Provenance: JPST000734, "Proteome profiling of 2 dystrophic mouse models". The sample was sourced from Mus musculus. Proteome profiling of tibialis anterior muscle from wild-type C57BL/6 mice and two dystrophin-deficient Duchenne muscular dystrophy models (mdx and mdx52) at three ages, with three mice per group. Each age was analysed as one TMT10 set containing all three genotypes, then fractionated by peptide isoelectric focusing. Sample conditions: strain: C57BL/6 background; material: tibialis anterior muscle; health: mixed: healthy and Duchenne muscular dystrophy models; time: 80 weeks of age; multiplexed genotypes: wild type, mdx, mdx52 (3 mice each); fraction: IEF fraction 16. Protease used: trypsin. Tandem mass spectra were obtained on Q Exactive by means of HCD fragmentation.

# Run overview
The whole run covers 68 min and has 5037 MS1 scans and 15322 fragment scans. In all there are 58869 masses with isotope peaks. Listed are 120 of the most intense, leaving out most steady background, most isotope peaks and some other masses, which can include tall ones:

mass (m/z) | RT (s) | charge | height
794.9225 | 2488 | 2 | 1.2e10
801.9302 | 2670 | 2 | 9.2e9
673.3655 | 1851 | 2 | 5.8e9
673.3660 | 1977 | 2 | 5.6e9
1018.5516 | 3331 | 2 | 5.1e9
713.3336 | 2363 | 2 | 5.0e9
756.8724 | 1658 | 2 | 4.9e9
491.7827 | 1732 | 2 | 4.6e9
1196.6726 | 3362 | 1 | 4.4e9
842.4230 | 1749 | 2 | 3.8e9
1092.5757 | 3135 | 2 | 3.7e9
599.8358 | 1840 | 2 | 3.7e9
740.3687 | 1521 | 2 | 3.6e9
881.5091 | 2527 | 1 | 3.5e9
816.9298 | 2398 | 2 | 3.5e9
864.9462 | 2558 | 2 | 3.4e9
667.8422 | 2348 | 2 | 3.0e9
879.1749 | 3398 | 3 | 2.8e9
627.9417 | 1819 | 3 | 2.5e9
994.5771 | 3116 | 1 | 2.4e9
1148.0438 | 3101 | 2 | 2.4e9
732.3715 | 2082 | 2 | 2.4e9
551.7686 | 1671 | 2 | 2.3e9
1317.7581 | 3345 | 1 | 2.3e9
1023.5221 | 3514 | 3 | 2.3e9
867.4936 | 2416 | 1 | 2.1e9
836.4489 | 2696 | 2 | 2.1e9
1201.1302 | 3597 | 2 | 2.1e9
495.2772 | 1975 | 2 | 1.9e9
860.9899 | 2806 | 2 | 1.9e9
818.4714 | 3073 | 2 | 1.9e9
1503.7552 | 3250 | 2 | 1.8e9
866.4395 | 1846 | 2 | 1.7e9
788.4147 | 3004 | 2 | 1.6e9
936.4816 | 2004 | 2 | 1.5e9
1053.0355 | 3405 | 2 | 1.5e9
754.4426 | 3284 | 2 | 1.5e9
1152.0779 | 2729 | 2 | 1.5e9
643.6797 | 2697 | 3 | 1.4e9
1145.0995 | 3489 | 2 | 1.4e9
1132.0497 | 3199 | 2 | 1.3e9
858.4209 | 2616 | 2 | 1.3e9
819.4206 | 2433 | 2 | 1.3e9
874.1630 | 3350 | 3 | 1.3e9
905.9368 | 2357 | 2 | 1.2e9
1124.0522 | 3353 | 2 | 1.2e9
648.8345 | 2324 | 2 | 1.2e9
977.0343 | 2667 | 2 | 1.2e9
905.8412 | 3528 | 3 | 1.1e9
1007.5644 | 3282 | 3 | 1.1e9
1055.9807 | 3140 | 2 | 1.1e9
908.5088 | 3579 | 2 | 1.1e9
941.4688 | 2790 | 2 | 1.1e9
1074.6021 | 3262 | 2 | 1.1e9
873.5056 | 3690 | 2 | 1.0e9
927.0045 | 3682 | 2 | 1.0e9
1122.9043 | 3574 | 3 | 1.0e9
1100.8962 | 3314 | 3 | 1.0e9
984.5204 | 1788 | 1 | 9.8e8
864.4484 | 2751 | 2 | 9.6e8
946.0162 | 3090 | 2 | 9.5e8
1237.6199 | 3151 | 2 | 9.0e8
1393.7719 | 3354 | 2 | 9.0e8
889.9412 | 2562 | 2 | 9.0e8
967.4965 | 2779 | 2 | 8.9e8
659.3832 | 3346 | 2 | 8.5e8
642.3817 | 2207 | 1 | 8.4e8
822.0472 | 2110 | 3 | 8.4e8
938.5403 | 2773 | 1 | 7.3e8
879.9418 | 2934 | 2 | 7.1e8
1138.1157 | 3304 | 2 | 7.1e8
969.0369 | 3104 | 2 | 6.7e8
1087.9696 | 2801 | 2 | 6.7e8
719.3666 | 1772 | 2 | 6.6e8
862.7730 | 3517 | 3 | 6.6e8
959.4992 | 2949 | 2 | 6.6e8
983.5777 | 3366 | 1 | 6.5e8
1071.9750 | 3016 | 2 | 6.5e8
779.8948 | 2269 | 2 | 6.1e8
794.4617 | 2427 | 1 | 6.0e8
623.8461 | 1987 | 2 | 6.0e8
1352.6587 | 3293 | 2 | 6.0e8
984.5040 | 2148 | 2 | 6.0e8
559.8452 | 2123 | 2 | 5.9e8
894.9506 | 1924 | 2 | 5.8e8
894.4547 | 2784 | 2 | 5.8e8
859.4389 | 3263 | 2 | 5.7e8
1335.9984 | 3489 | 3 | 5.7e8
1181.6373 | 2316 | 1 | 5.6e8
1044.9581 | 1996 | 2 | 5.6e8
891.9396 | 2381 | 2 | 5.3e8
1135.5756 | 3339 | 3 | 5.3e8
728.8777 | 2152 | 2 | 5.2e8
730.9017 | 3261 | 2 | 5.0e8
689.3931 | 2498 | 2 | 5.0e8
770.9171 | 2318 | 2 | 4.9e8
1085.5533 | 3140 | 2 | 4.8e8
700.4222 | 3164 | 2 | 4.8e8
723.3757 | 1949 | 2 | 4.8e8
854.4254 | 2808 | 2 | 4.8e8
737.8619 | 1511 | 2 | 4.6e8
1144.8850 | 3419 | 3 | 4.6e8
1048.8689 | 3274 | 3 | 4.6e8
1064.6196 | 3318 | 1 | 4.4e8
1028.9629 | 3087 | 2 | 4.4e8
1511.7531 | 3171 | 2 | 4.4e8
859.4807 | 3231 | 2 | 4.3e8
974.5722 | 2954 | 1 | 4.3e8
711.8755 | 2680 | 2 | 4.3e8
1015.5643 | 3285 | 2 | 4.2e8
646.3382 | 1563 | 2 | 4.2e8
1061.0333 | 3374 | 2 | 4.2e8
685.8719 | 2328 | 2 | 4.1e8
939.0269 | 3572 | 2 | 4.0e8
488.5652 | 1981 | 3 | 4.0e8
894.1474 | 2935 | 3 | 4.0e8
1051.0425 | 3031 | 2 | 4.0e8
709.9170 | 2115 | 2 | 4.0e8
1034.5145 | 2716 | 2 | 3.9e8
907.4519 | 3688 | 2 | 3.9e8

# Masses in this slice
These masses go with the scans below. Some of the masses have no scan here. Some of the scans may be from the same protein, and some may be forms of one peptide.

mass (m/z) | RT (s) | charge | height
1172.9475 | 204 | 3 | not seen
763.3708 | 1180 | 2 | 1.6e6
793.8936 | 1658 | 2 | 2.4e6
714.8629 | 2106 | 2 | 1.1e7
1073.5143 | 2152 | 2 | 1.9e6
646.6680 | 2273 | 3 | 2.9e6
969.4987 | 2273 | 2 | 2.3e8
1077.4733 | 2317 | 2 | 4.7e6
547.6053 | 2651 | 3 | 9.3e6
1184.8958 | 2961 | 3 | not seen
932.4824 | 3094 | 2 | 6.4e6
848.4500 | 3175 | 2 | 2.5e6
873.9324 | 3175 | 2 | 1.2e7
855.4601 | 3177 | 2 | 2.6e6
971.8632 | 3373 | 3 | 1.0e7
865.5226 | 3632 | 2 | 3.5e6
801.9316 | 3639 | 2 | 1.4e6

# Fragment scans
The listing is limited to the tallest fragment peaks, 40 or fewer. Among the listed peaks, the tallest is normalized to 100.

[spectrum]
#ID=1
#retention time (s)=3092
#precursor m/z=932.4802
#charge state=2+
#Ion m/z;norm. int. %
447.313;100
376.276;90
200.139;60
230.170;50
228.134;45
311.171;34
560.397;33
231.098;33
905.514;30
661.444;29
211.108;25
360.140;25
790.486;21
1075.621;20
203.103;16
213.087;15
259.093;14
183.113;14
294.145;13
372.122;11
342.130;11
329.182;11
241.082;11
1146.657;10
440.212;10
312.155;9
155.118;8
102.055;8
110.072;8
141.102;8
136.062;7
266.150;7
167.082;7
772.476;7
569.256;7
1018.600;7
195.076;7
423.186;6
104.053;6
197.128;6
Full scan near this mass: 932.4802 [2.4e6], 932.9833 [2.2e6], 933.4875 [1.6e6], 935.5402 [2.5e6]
Annotated peaks: 376.276 y1 +K[TMT6plex], 447.313 y2 +A, 560.397 y3 +I, 661.444 y4 +T, 790.486 y5 +E, 905.514 y6 +D, 1018.600 y7 +L, 1075.621 y8 +G, 1146.657 y9 +A, 228.134 b2 +NL, 329.182 b3 +T, 772.476 y5-H2O, 211.108 b2-NH3, 311.171 b3-H2O, 312.155 b3-NH3, 440.212 b4-H2O, 569.256 b5-H2O, 200.139 a2, 203.103 TE-CO internal, 213.087 TE-H2O internal, 231.098 TE internal, 241.082 EE-H2O internal, 259.093 EE internal, 342.130 TEE-H2O internal, 360.140 TEE internal, 102.055 imm(E), 104.053 imm(M), 230.170 whole tag
Call: NLTEEMAGLDETIAK[TMT6plex]
ID confidence: 99%

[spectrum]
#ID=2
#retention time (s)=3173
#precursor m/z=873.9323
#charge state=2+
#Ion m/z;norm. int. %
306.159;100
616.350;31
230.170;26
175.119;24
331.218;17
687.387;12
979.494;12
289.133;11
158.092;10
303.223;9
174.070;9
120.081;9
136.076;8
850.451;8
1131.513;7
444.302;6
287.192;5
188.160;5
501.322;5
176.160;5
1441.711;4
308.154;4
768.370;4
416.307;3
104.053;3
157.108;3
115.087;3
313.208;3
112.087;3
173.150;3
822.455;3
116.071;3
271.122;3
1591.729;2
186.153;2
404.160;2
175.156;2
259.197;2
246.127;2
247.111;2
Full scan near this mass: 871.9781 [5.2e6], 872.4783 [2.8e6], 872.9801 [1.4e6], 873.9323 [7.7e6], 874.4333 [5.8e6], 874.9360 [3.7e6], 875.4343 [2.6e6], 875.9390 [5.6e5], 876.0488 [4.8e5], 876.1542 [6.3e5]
Annotated peaks: 175.119 y1 +R, 306.159 y2 +M, 768.370 y6, 1131.513 y9 +AYE, 331.218 b1 +[TMT6plex]-T, 444.302 b2 +L, 501.322 b3 +G, 616.350 b4 +D, 687.387 b5 +A, 850.451 b6 +Y, 979.494 b7 +E, 1441.711 b11, 157.108 y1-H2O, 158.092 y1-NH3, 289.133 y2-NH3, 404.160 y3-NH3, 303.223 a1, 416.307 a2, 822.455 a6, 104.053 imm(M), 112.087 imm(R-NH3), 120.081 imm(F), 136.076 imm(Y), 230.170 whole tag
Call: [TMT6plex]-TLGDAYEFTVDMR
ID confidence: 99%

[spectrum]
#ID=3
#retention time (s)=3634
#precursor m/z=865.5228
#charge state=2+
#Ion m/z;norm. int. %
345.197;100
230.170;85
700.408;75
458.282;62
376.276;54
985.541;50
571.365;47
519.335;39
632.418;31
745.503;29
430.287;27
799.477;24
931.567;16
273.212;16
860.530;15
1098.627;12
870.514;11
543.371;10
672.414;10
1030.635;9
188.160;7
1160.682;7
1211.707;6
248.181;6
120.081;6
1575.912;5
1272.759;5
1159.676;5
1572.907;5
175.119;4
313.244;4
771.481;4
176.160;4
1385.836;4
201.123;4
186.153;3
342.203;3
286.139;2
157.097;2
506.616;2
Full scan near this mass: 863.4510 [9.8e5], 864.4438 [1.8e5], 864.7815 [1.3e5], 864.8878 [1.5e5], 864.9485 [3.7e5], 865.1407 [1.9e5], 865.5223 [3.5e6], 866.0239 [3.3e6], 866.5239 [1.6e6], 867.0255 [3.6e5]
Annotated peaks: 376.276 y1 +K[TMT6plex], 519.335 y2 +E[Methyl], 632.418 y3 +L, 745.503 y4 +I, 860.530 y5 +D, 931.567 y6 +A, 1030.635 y7 +V, 1159.676 y8 +E, 1272.759 y9 +L, 1385.836 y10 +L, 345.197 b1 +[TMT6plex]-D, 458.282 b2 +L, 571.365 b3 +L, 700.408 b4 +E, 799.477 b5 +V, 870.514 b6 +A, 985.541 b7 +D, 1098.627 b8 +I, 1211.707 b9 +L, 430.287 a2, 543.371 a3, 672.414 a4, 771.481 a5, 286.139 VAD internal, 342.203 LEV internal, 230.170 whole tag, 1160.682 y8+i
Call: [TMT6plex]-DLLEVADILE[Methyl]K[TMT6plex]
ID confidence: 90%

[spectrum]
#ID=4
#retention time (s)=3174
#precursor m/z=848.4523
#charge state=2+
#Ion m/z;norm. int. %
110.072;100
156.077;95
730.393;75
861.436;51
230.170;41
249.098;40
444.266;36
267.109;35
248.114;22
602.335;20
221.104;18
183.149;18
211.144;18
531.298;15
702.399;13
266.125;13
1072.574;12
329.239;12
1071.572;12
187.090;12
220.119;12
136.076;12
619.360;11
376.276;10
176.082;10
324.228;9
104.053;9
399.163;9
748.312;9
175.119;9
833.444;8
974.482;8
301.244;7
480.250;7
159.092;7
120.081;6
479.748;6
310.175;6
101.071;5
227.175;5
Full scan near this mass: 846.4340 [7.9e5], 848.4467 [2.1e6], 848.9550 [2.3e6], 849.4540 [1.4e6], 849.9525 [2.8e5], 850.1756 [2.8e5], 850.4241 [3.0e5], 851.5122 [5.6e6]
Annotated peaks: 156.077 y1 +H, 399.163 y3 +DQ, 329.239 b1 +[TMT6plex]-V, 444.266 b2 +D, 531.298 b3 +S, 602.335 b4 +A, 730.393 b5 +Q, 861.436 b6 +M, 1071.572 b8 +PL, 266.125 y2-H2O, 267.109 y2-NH3, 301.244 a1, 702.399 a5, 833.444 a6, 183.149 PL-CO internal, 211.144 PL internal, 227.175 LI internal, 324.228 PLI internal, 101.071 imm(Q), 104.053 imm(M), 110.072 imm(H), 230.170 whole tag, 1072.574 b8+i
Call: [TMT6plex]-VDSAQMPLILDQH
ID confidence: 99%

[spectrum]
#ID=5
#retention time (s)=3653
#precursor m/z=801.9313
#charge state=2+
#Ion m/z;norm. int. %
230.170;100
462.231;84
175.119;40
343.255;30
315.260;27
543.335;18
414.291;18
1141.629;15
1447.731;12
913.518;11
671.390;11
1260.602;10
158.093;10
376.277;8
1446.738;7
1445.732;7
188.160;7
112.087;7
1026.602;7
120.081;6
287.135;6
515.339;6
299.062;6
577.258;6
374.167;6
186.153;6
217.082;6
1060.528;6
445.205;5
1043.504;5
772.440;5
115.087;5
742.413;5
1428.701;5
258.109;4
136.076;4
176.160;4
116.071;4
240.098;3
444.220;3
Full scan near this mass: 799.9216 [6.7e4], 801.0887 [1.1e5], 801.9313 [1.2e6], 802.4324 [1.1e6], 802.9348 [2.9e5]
Annotated peaks: 175.119 y1 +R, 462.231 y4 +ASE, 577.258 y5 +D, 1060.528 y9, 1260.602 y11 +AE, 343.255 b1 +[TMT6plex]-I, 414.291 b2 +A, 543.335 b3 +E, 671.390 b4 +Q, 913.518 b6 +EL, 1026.602 b7 +L, 1141.629 b8 +D, 158.093 y1-NH3, 287.135 y2-NH3, 374.167 y3-NH3, 444.220 y4-H2O, 445.205 y4-NH3, 1043.504 y9-NH3, 315.260 a1, 515.339 a3, 217.082 SE internal, 240.098 EQ-H2O internal, 258.109 EQ internal, 112.087 imm(R-NH3), 230.170 whole tag
Call: [TMT6plex]-IAEQELLDASER
ID confidence: 99%

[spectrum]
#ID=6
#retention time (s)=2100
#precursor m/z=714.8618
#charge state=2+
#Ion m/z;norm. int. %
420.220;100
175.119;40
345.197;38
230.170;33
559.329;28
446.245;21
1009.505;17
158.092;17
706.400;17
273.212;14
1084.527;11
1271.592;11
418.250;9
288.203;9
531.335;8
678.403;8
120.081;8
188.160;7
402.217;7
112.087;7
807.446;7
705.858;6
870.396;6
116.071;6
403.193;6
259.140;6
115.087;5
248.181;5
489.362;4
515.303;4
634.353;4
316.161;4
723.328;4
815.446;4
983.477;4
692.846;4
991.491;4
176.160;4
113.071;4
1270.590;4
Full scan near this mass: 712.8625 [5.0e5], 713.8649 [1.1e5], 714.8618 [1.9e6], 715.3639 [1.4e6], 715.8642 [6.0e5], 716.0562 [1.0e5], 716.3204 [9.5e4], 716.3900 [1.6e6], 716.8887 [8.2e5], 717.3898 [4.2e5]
Annotated peaks: 175.119 y1 +R, 420.220 y4 +SGT, 723.328 y7 +TSD, 870.396 y8 +F, 983.477 y9 +L, 1084.527 y10 +T, 345.197 b1 +[TMT6plex]-D, 446.245 b2 +T, 559.329 b3 +L, 706.400 b4 +F, 807.446 b5 +T, 1009.505 b7 +SD, 158.092 y1-NH3, 259.140 y2-NH3, 316.161 y3-NH3, 403.193 y4-NH3, 991.491 b7-H2O, 418.250 a2, 531.335 a3, 678.403 a4, 705.858 parent-H2O^2, 112.087 imm(R-NH3), 120.081 imm(F), 230.170 whole tag
Call: [TMT6plex]-DTLFTSDSGTR
ID confidence: 99%

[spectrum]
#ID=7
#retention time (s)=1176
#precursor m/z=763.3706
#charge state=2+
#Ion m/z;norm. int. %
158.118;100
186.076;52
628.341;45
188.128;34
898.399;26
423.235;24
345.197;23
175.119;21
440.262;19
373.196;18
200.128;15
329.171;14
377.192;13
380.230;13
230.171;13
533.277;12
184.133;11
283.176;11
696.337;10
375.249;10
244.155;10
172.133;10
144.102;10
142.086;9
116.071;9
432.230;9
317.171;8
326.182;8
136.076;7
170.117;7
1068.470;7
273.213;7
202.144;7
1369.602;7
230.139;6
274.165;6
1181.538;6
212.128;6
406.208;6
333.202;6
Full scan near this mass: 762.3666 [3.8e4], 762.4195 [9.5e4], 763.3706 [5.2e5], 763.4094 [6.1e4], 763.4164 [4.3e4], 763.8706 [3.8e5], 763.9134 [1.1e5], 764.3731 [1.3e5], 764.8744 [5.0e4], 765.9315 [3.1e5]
Annotated peaks: 175.119 y1 +R, 440.262 y4 +PPA, 628.341 y6 +TS, 1181.538 y11, 345.197 b1 +[TMT6plex]-D, 432.230 b2 +S, 533.277 b3 +T, 696.337 b4 +Y, 898.399 b6 +SD, 326.182 y3-NH3, 423.235 y4-NH3, 1068.470 b8-H2O, 136.076 imm(Y), 230.171 whole tag
Call: [TMT6plex]-DSTYSDTSPPAR
ID confidence: 99%

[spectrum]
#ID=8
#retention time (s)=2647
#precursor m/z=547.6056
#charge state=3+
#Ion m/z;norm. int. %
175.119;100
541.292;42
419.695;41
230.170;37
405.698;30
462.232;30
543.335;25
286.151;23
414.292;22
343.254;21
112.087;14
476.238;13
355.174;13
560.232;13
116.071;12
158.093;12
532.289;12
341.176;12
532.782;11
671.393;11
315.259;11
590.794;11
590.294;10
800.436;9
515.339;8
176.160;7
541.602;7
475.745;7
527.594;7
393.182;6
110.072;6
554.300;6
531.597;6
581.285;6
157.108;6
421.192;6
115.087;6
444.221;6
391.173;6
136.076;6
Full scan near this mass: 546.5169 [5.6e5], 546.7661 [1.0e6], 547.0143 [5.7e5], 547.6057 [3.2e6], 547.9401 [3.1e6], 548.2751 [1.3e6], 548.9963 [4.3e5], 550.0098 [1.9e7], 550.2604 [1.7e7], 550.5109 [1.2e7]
Annotated peaks: no ion series assigned
Call: unidentified

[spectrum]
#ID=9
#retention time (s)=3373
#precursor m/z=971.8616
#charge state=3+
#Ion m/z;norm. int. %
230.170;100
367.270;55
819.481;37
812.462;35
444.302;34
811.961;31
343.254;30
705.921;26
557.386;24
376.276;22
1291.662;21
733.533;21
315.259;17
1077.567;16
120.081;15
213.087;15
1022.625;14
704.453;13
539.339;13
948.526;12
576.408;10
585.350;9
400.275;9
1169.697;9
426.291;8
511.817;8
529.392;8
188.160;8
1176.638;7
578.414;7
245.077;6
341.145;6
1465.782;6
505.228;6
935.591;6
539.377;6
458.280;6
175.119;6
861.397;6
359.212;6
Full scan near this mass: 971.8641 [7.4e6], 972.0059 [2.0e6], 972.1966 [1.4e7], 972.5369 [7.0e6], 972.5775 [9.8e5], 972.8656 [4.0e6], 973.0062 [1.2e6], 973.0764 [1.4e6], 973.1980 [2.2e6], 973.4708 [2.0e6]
Annotated peaks: 376.276 y1 +K[TMT6plex], 733.533 y2 +K[TMT6plex], 367.270 y2^2, 935.591 y4 +SD, 1022.625 y5 +S, 511.817 y5^2, 1169.697 y6 +F, 585.350 y6^2, 705.921 y9^2 +AGL, 811.961 y11^2 +PD, 343.254 b1 +[TMT6plex]-L, 444.302 b2 +T, 557.386 b3 +I, 704.453 b4 +F, 819.481 b5 +D, 948.526 b6 +E, 1077.567 b7 +E, 1176.638 b8 +V, 1291.662 b9 +D, 426.291 b2-H2O, 539.377 b3-H2O, 315.259 a1, 529.392 a3, 213.087 DP internal, 245.077 DE internal, 341.145 PDAG internal, 505.228 IFDE internal, 120.081 imm(F), 230.170 whole tag, 812.462 y11^2+i
Call: [TMT6plex]-LTIFDEEVDPDAGLFSSDK[TMT6plex]K[TMT6plex]
ID confidence: 99%

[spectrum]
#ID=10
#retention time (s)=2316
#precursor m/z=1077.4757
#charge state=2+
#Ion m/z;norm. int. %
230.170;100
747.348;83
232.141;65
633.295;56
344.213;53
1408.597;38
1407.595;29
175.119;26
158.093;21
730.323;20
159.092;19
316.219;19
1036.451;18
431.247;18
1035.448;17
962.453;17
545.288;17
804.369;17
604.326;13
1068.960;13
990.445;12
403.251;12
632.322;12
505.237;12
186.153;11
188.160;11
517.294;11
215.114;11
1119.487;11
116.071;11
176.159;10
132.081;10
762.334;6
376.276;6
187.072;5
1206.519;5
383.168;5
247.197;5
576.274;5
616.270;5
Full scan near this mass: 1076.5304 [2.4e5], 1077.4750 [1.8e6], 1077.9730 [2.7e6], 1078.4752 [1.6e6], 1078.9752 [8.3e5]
Annotated peaks: 175.119 y1 +R, 232.141 y2 +G, 505.237 y5 +SGE, 576.274 y6 +A, 633.295 y7 +G, 762.334 y8 +E, 1035.448 y10 +SW, 1407.595 y13 +GWE, 344.213 b1 +[TMT6plex]-N, 431.247 b2 +S, 545.288 b3 +N, 632.322 b4 +S, 747.348 b5 +D, 804.369 b6 +G, 990.445 b7 +W, 1119.487 b8 +E, 1206.519 b9 +S, 158.093 y1-NH3, 215.114 y2-NH3, 616.270 y7-NH3, 730.323 b5-NH3, 316.219 a1, 403.251 a2, 517.294 a3, 604.326 a4, 962.453 a7, 1068.960 parent-NH3^2, 187.072 EG internal, 159.092 imm(W), 230.170 whole tag, 1036.451 y10+i, 1408.597 y13+i
Call: [TMT6plex]-NSNSDGWESWEGASGEGR
ID confidence: 99%

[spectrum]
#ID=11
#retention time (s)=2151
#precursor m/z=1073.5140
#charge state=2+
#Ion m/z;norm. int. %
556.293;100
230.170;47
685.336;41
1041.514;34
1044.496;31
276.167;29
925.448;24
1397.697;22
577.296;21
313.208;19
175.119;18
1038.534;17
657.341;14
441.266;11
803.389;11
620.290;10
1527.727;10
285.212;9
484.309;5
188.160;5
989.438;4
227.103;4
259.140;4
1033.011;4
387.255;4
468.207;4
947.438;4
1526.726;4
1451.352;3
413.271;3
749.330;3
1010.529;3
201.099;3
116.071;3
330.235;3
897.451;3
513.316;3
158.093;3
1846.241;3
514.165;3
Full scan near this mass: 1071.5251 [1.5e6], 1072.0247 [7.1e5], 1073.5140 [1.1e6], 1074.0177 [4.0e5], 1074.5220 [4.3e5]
Annotated peaks: 175.119 y1 +R, 276.167 y2 +T, 577.296 y5 +ATE, 803.389 y7 +PE, 947.438 y9 +GS, 1044.496 y10 +P, 1397.697 y13 +PE[Methyl]L, 1526.726 y14 +E, 620.290 b3 +[TMT6plex]-M[Oxidation]QD, 749.330 b4 +E, 989.438 b6 +PE[Methyl], 158.093 y1-NH3, 259.140 y2-NH3, 441.266 b2-CH4SO, 556.293 b3-CH4SO, 685.336 b4-CH4SO, 925.448 b6-CH4SO, 1038.534 b7-CH4SO, 1041.514 parent-CH4SO^2, 468.207 PGSPE internal, 230.170 whole tag
Call: [TMT6plex]-M[Oxidation]QDEPE[Methyl]LPGSPEATETR
ID confidence: 85%
Also possible: none of these, 15%

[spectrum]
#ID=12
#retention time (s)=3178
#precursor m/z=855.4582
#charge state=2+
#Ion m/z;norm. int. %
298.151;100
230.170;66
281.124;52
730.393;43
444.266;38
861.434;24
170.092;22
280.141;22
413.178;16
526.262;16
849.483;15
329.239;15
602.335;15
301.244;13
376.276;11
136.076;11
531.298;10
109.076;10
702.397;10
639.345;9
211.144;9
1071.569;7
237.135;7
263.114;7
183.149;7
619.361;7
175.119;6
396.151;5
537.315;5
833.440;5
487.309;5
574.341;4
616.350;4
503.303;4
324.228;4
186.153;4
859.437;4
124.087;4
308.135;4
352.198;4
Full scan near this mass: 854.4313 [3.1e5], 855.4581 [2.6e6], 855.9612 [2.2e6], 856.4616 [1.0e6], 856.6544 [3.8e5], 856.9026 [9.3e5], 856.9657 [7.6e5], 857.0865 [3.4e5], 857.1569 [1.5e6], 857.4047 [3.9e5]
Annotated peaks: no ion series assigned
Call: no reliable match

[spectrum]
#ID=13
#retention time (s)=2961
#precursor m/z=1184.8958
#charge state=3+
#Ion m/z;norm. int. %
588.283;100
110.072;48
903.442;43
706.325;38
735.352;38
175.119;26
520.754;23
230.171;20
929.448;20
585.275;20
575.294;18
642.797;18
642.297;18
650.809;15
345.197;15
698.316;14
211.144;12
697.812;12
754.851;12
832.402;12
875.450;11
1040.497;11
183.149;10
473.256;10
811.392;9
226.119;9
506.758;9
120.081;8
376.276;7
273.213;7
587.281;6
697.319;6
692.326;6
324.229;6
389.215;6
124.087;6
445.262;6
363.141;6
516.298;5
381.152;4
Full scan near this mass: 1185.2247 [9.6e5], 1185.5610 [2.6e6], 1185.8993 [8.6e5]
Annotated peaks: 175.119 y1 +R, 389.215 y3 +VD, 575.294 y4 +W, 929.448 y7 +PQE, 345.197 b1 +[TMT6plex]-D, 473.256 b2 +Q, 588.283 b3 +D, 735.352 b4 +F, 832.402 b5 +P, 903.442 b6 +A, 1040.497 b7 +H, 520.754 b7^2, 585.275 b8^2 +E, 642.297 b9^2 +N, 706.325 b10^2 +Q, 754.851 b11^2 +P, 811.392 b12^2 +L, 697.319 b10-H2O^2, 697.812 b10-NH3^2, 445.262 a2, 875.450 a6, 183.149 PL-CO internal, 211.144 PL internal, 226.119 QP internal, 324.229 PLL internal, 363.141 HEN-H2O internal, 381.152 HEN internal, 110.072 imm(H), 120.081 imm(F), 230.171 whole tag, 642.797 b9^2+i, 698.316 b10-NH3^2+i
Call: [TMT6plex]-DQDFPAHENQPLLLTSGC[Carbamidomethyl]QENPQEWVDR
ID confidence: 99%

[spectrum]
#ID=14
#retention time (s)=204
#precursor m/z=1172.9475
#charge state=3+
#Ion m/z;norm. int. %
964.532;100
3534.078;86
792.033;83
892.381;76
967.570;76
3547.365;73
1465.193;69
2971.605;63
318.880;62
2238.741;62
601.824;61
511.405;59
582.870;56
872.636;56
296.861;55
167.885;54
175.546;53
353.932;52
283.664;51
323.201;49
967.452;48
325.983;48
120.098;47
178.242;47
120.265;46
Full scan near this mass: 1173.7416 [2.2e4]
Annotated peaks: no ion series assigned
Call: not identified

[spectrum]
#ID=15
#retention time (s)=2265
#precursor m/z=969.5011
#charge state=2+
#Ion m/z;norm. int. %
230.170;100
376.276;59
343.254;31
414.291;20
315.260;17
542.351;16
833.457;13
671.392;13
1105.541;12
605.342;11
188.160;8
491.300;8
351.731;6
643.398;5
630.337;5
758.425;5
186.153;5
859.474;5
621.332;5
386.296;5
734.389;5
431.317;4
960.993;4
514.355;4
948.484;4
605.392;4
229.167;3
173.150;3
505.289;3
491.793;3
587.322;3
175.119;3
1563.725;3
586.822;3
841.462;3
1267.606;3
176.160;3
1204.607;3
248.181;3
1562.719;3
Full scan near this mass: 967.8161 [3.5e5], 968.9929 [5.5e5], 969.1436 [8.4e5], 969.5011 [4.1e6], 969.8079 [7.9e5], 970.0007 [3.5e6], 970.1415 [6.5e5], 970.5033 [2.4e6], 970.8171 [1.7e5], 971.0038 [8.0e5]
Annotated peaks: 376.276 y1 +K[TMT6plex], 491.300 y2 +D, 605.342 y3 +N, 734.389 y4 +E, 833.457 y5 +V, 948.484 y6 +D, 1267.606 y9 +STM, 343.254 b1 +[TMT6plex]-L, 414.291 b2 +A, 542.351 b3 +Q, 671.392 b4 +E, 758.425 b5 +S, 859.474 b6 +T, 1105.541 b8 +MD, 1204.607 b9 +V, 1562.719 b12 +END, 841.462 b6-H2O, 315.260 a1, 386.296 a2, 514.355 a3, 643.398 a4, 960.993 parent-NH3^2, 230.170 whole tag, 1563.725 b12+i
Call: [TMT6plex]-LAQESTMDVENDK[TMT6plex]
ID confidence: 99%

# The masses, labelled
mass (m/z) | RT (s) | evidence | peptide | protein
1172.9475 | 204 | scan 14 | unlabelled | -
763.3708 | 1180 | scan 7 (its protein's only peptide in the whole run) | [TMT6plex]-DSTYSDTSPPAR | Kcnc4 (rests on one peptide)
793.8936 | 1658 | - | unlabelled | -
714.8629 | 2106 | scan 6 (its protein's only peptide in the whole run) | [TMT6plex]-DTLFTSDSGTR | Col14a1 (rests on one peptide)
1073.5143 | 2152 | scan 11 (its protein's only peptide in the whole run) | [TMT6plex]-M[Oxidation]QDEPE[Methyl]LPGSPEATETR | Jsrp1 (rests on one peptide)
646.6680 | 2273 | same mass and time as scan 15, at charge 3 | [TMT6plex]-LAQESTMDVENDK[TMT6plex] | Myh1
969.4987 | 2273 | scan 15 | [TMT6plex]-LAQESTMDVENDK[TMT6plex] | Myh1
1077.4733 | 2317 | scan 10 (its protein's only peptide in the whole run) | [TMT6plex]-NSNSDGWESWEGASGEGR | Arfgap1 (rests on one peptide)
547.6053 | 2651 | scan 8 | unlabelled | -
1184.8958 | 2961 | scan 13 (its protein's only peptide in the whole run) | [TMT6plex]-DQDFPAHENQPLLLTSGC[Carbamidomethyl]QENPQEWVDR | Tor1aip1 (or a close relative) (rests on one peptide)
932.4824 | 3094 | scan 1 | NLTEEMAGLDETIAK[TMT6plex] | Myh1 (or a close relative)
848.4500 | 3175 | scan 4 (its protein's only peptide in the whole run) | [TMT6plex]-VDSAQMPLILDQH | Sgca (rests on one peptide)
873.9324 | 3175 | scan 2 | [TMT6plex]-TLGDAYEFTVDMR | Hspb7
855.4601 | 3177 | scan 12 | unlabelled | -
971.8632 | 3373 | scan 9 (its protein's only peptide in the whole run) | [TMT6plex]-LTIFDEEVDPDAGLFSSDK[TMT6plex]K[TMT6plex] | Hs1bp3 (rests on one peptide)
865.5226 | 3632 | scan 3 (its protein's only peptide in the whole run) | [TMT6plex]-DLLEVADILE[Methyl]K[TMT6plex] | Grpel1 (rests on one peptide)
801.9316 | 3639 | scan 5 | [TMT6plex]-IAEQELLDASER | Myh1 (or a close relative)

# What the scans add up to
- Scans 1, 5 and 15: 3 peptides of Myosin-1 (Myh1, Q5SX40). These scans cover residues 984-998, 1068-1080 and 1708-1719 of its 1942 residues. 2 of the peptides could also come from a close relative.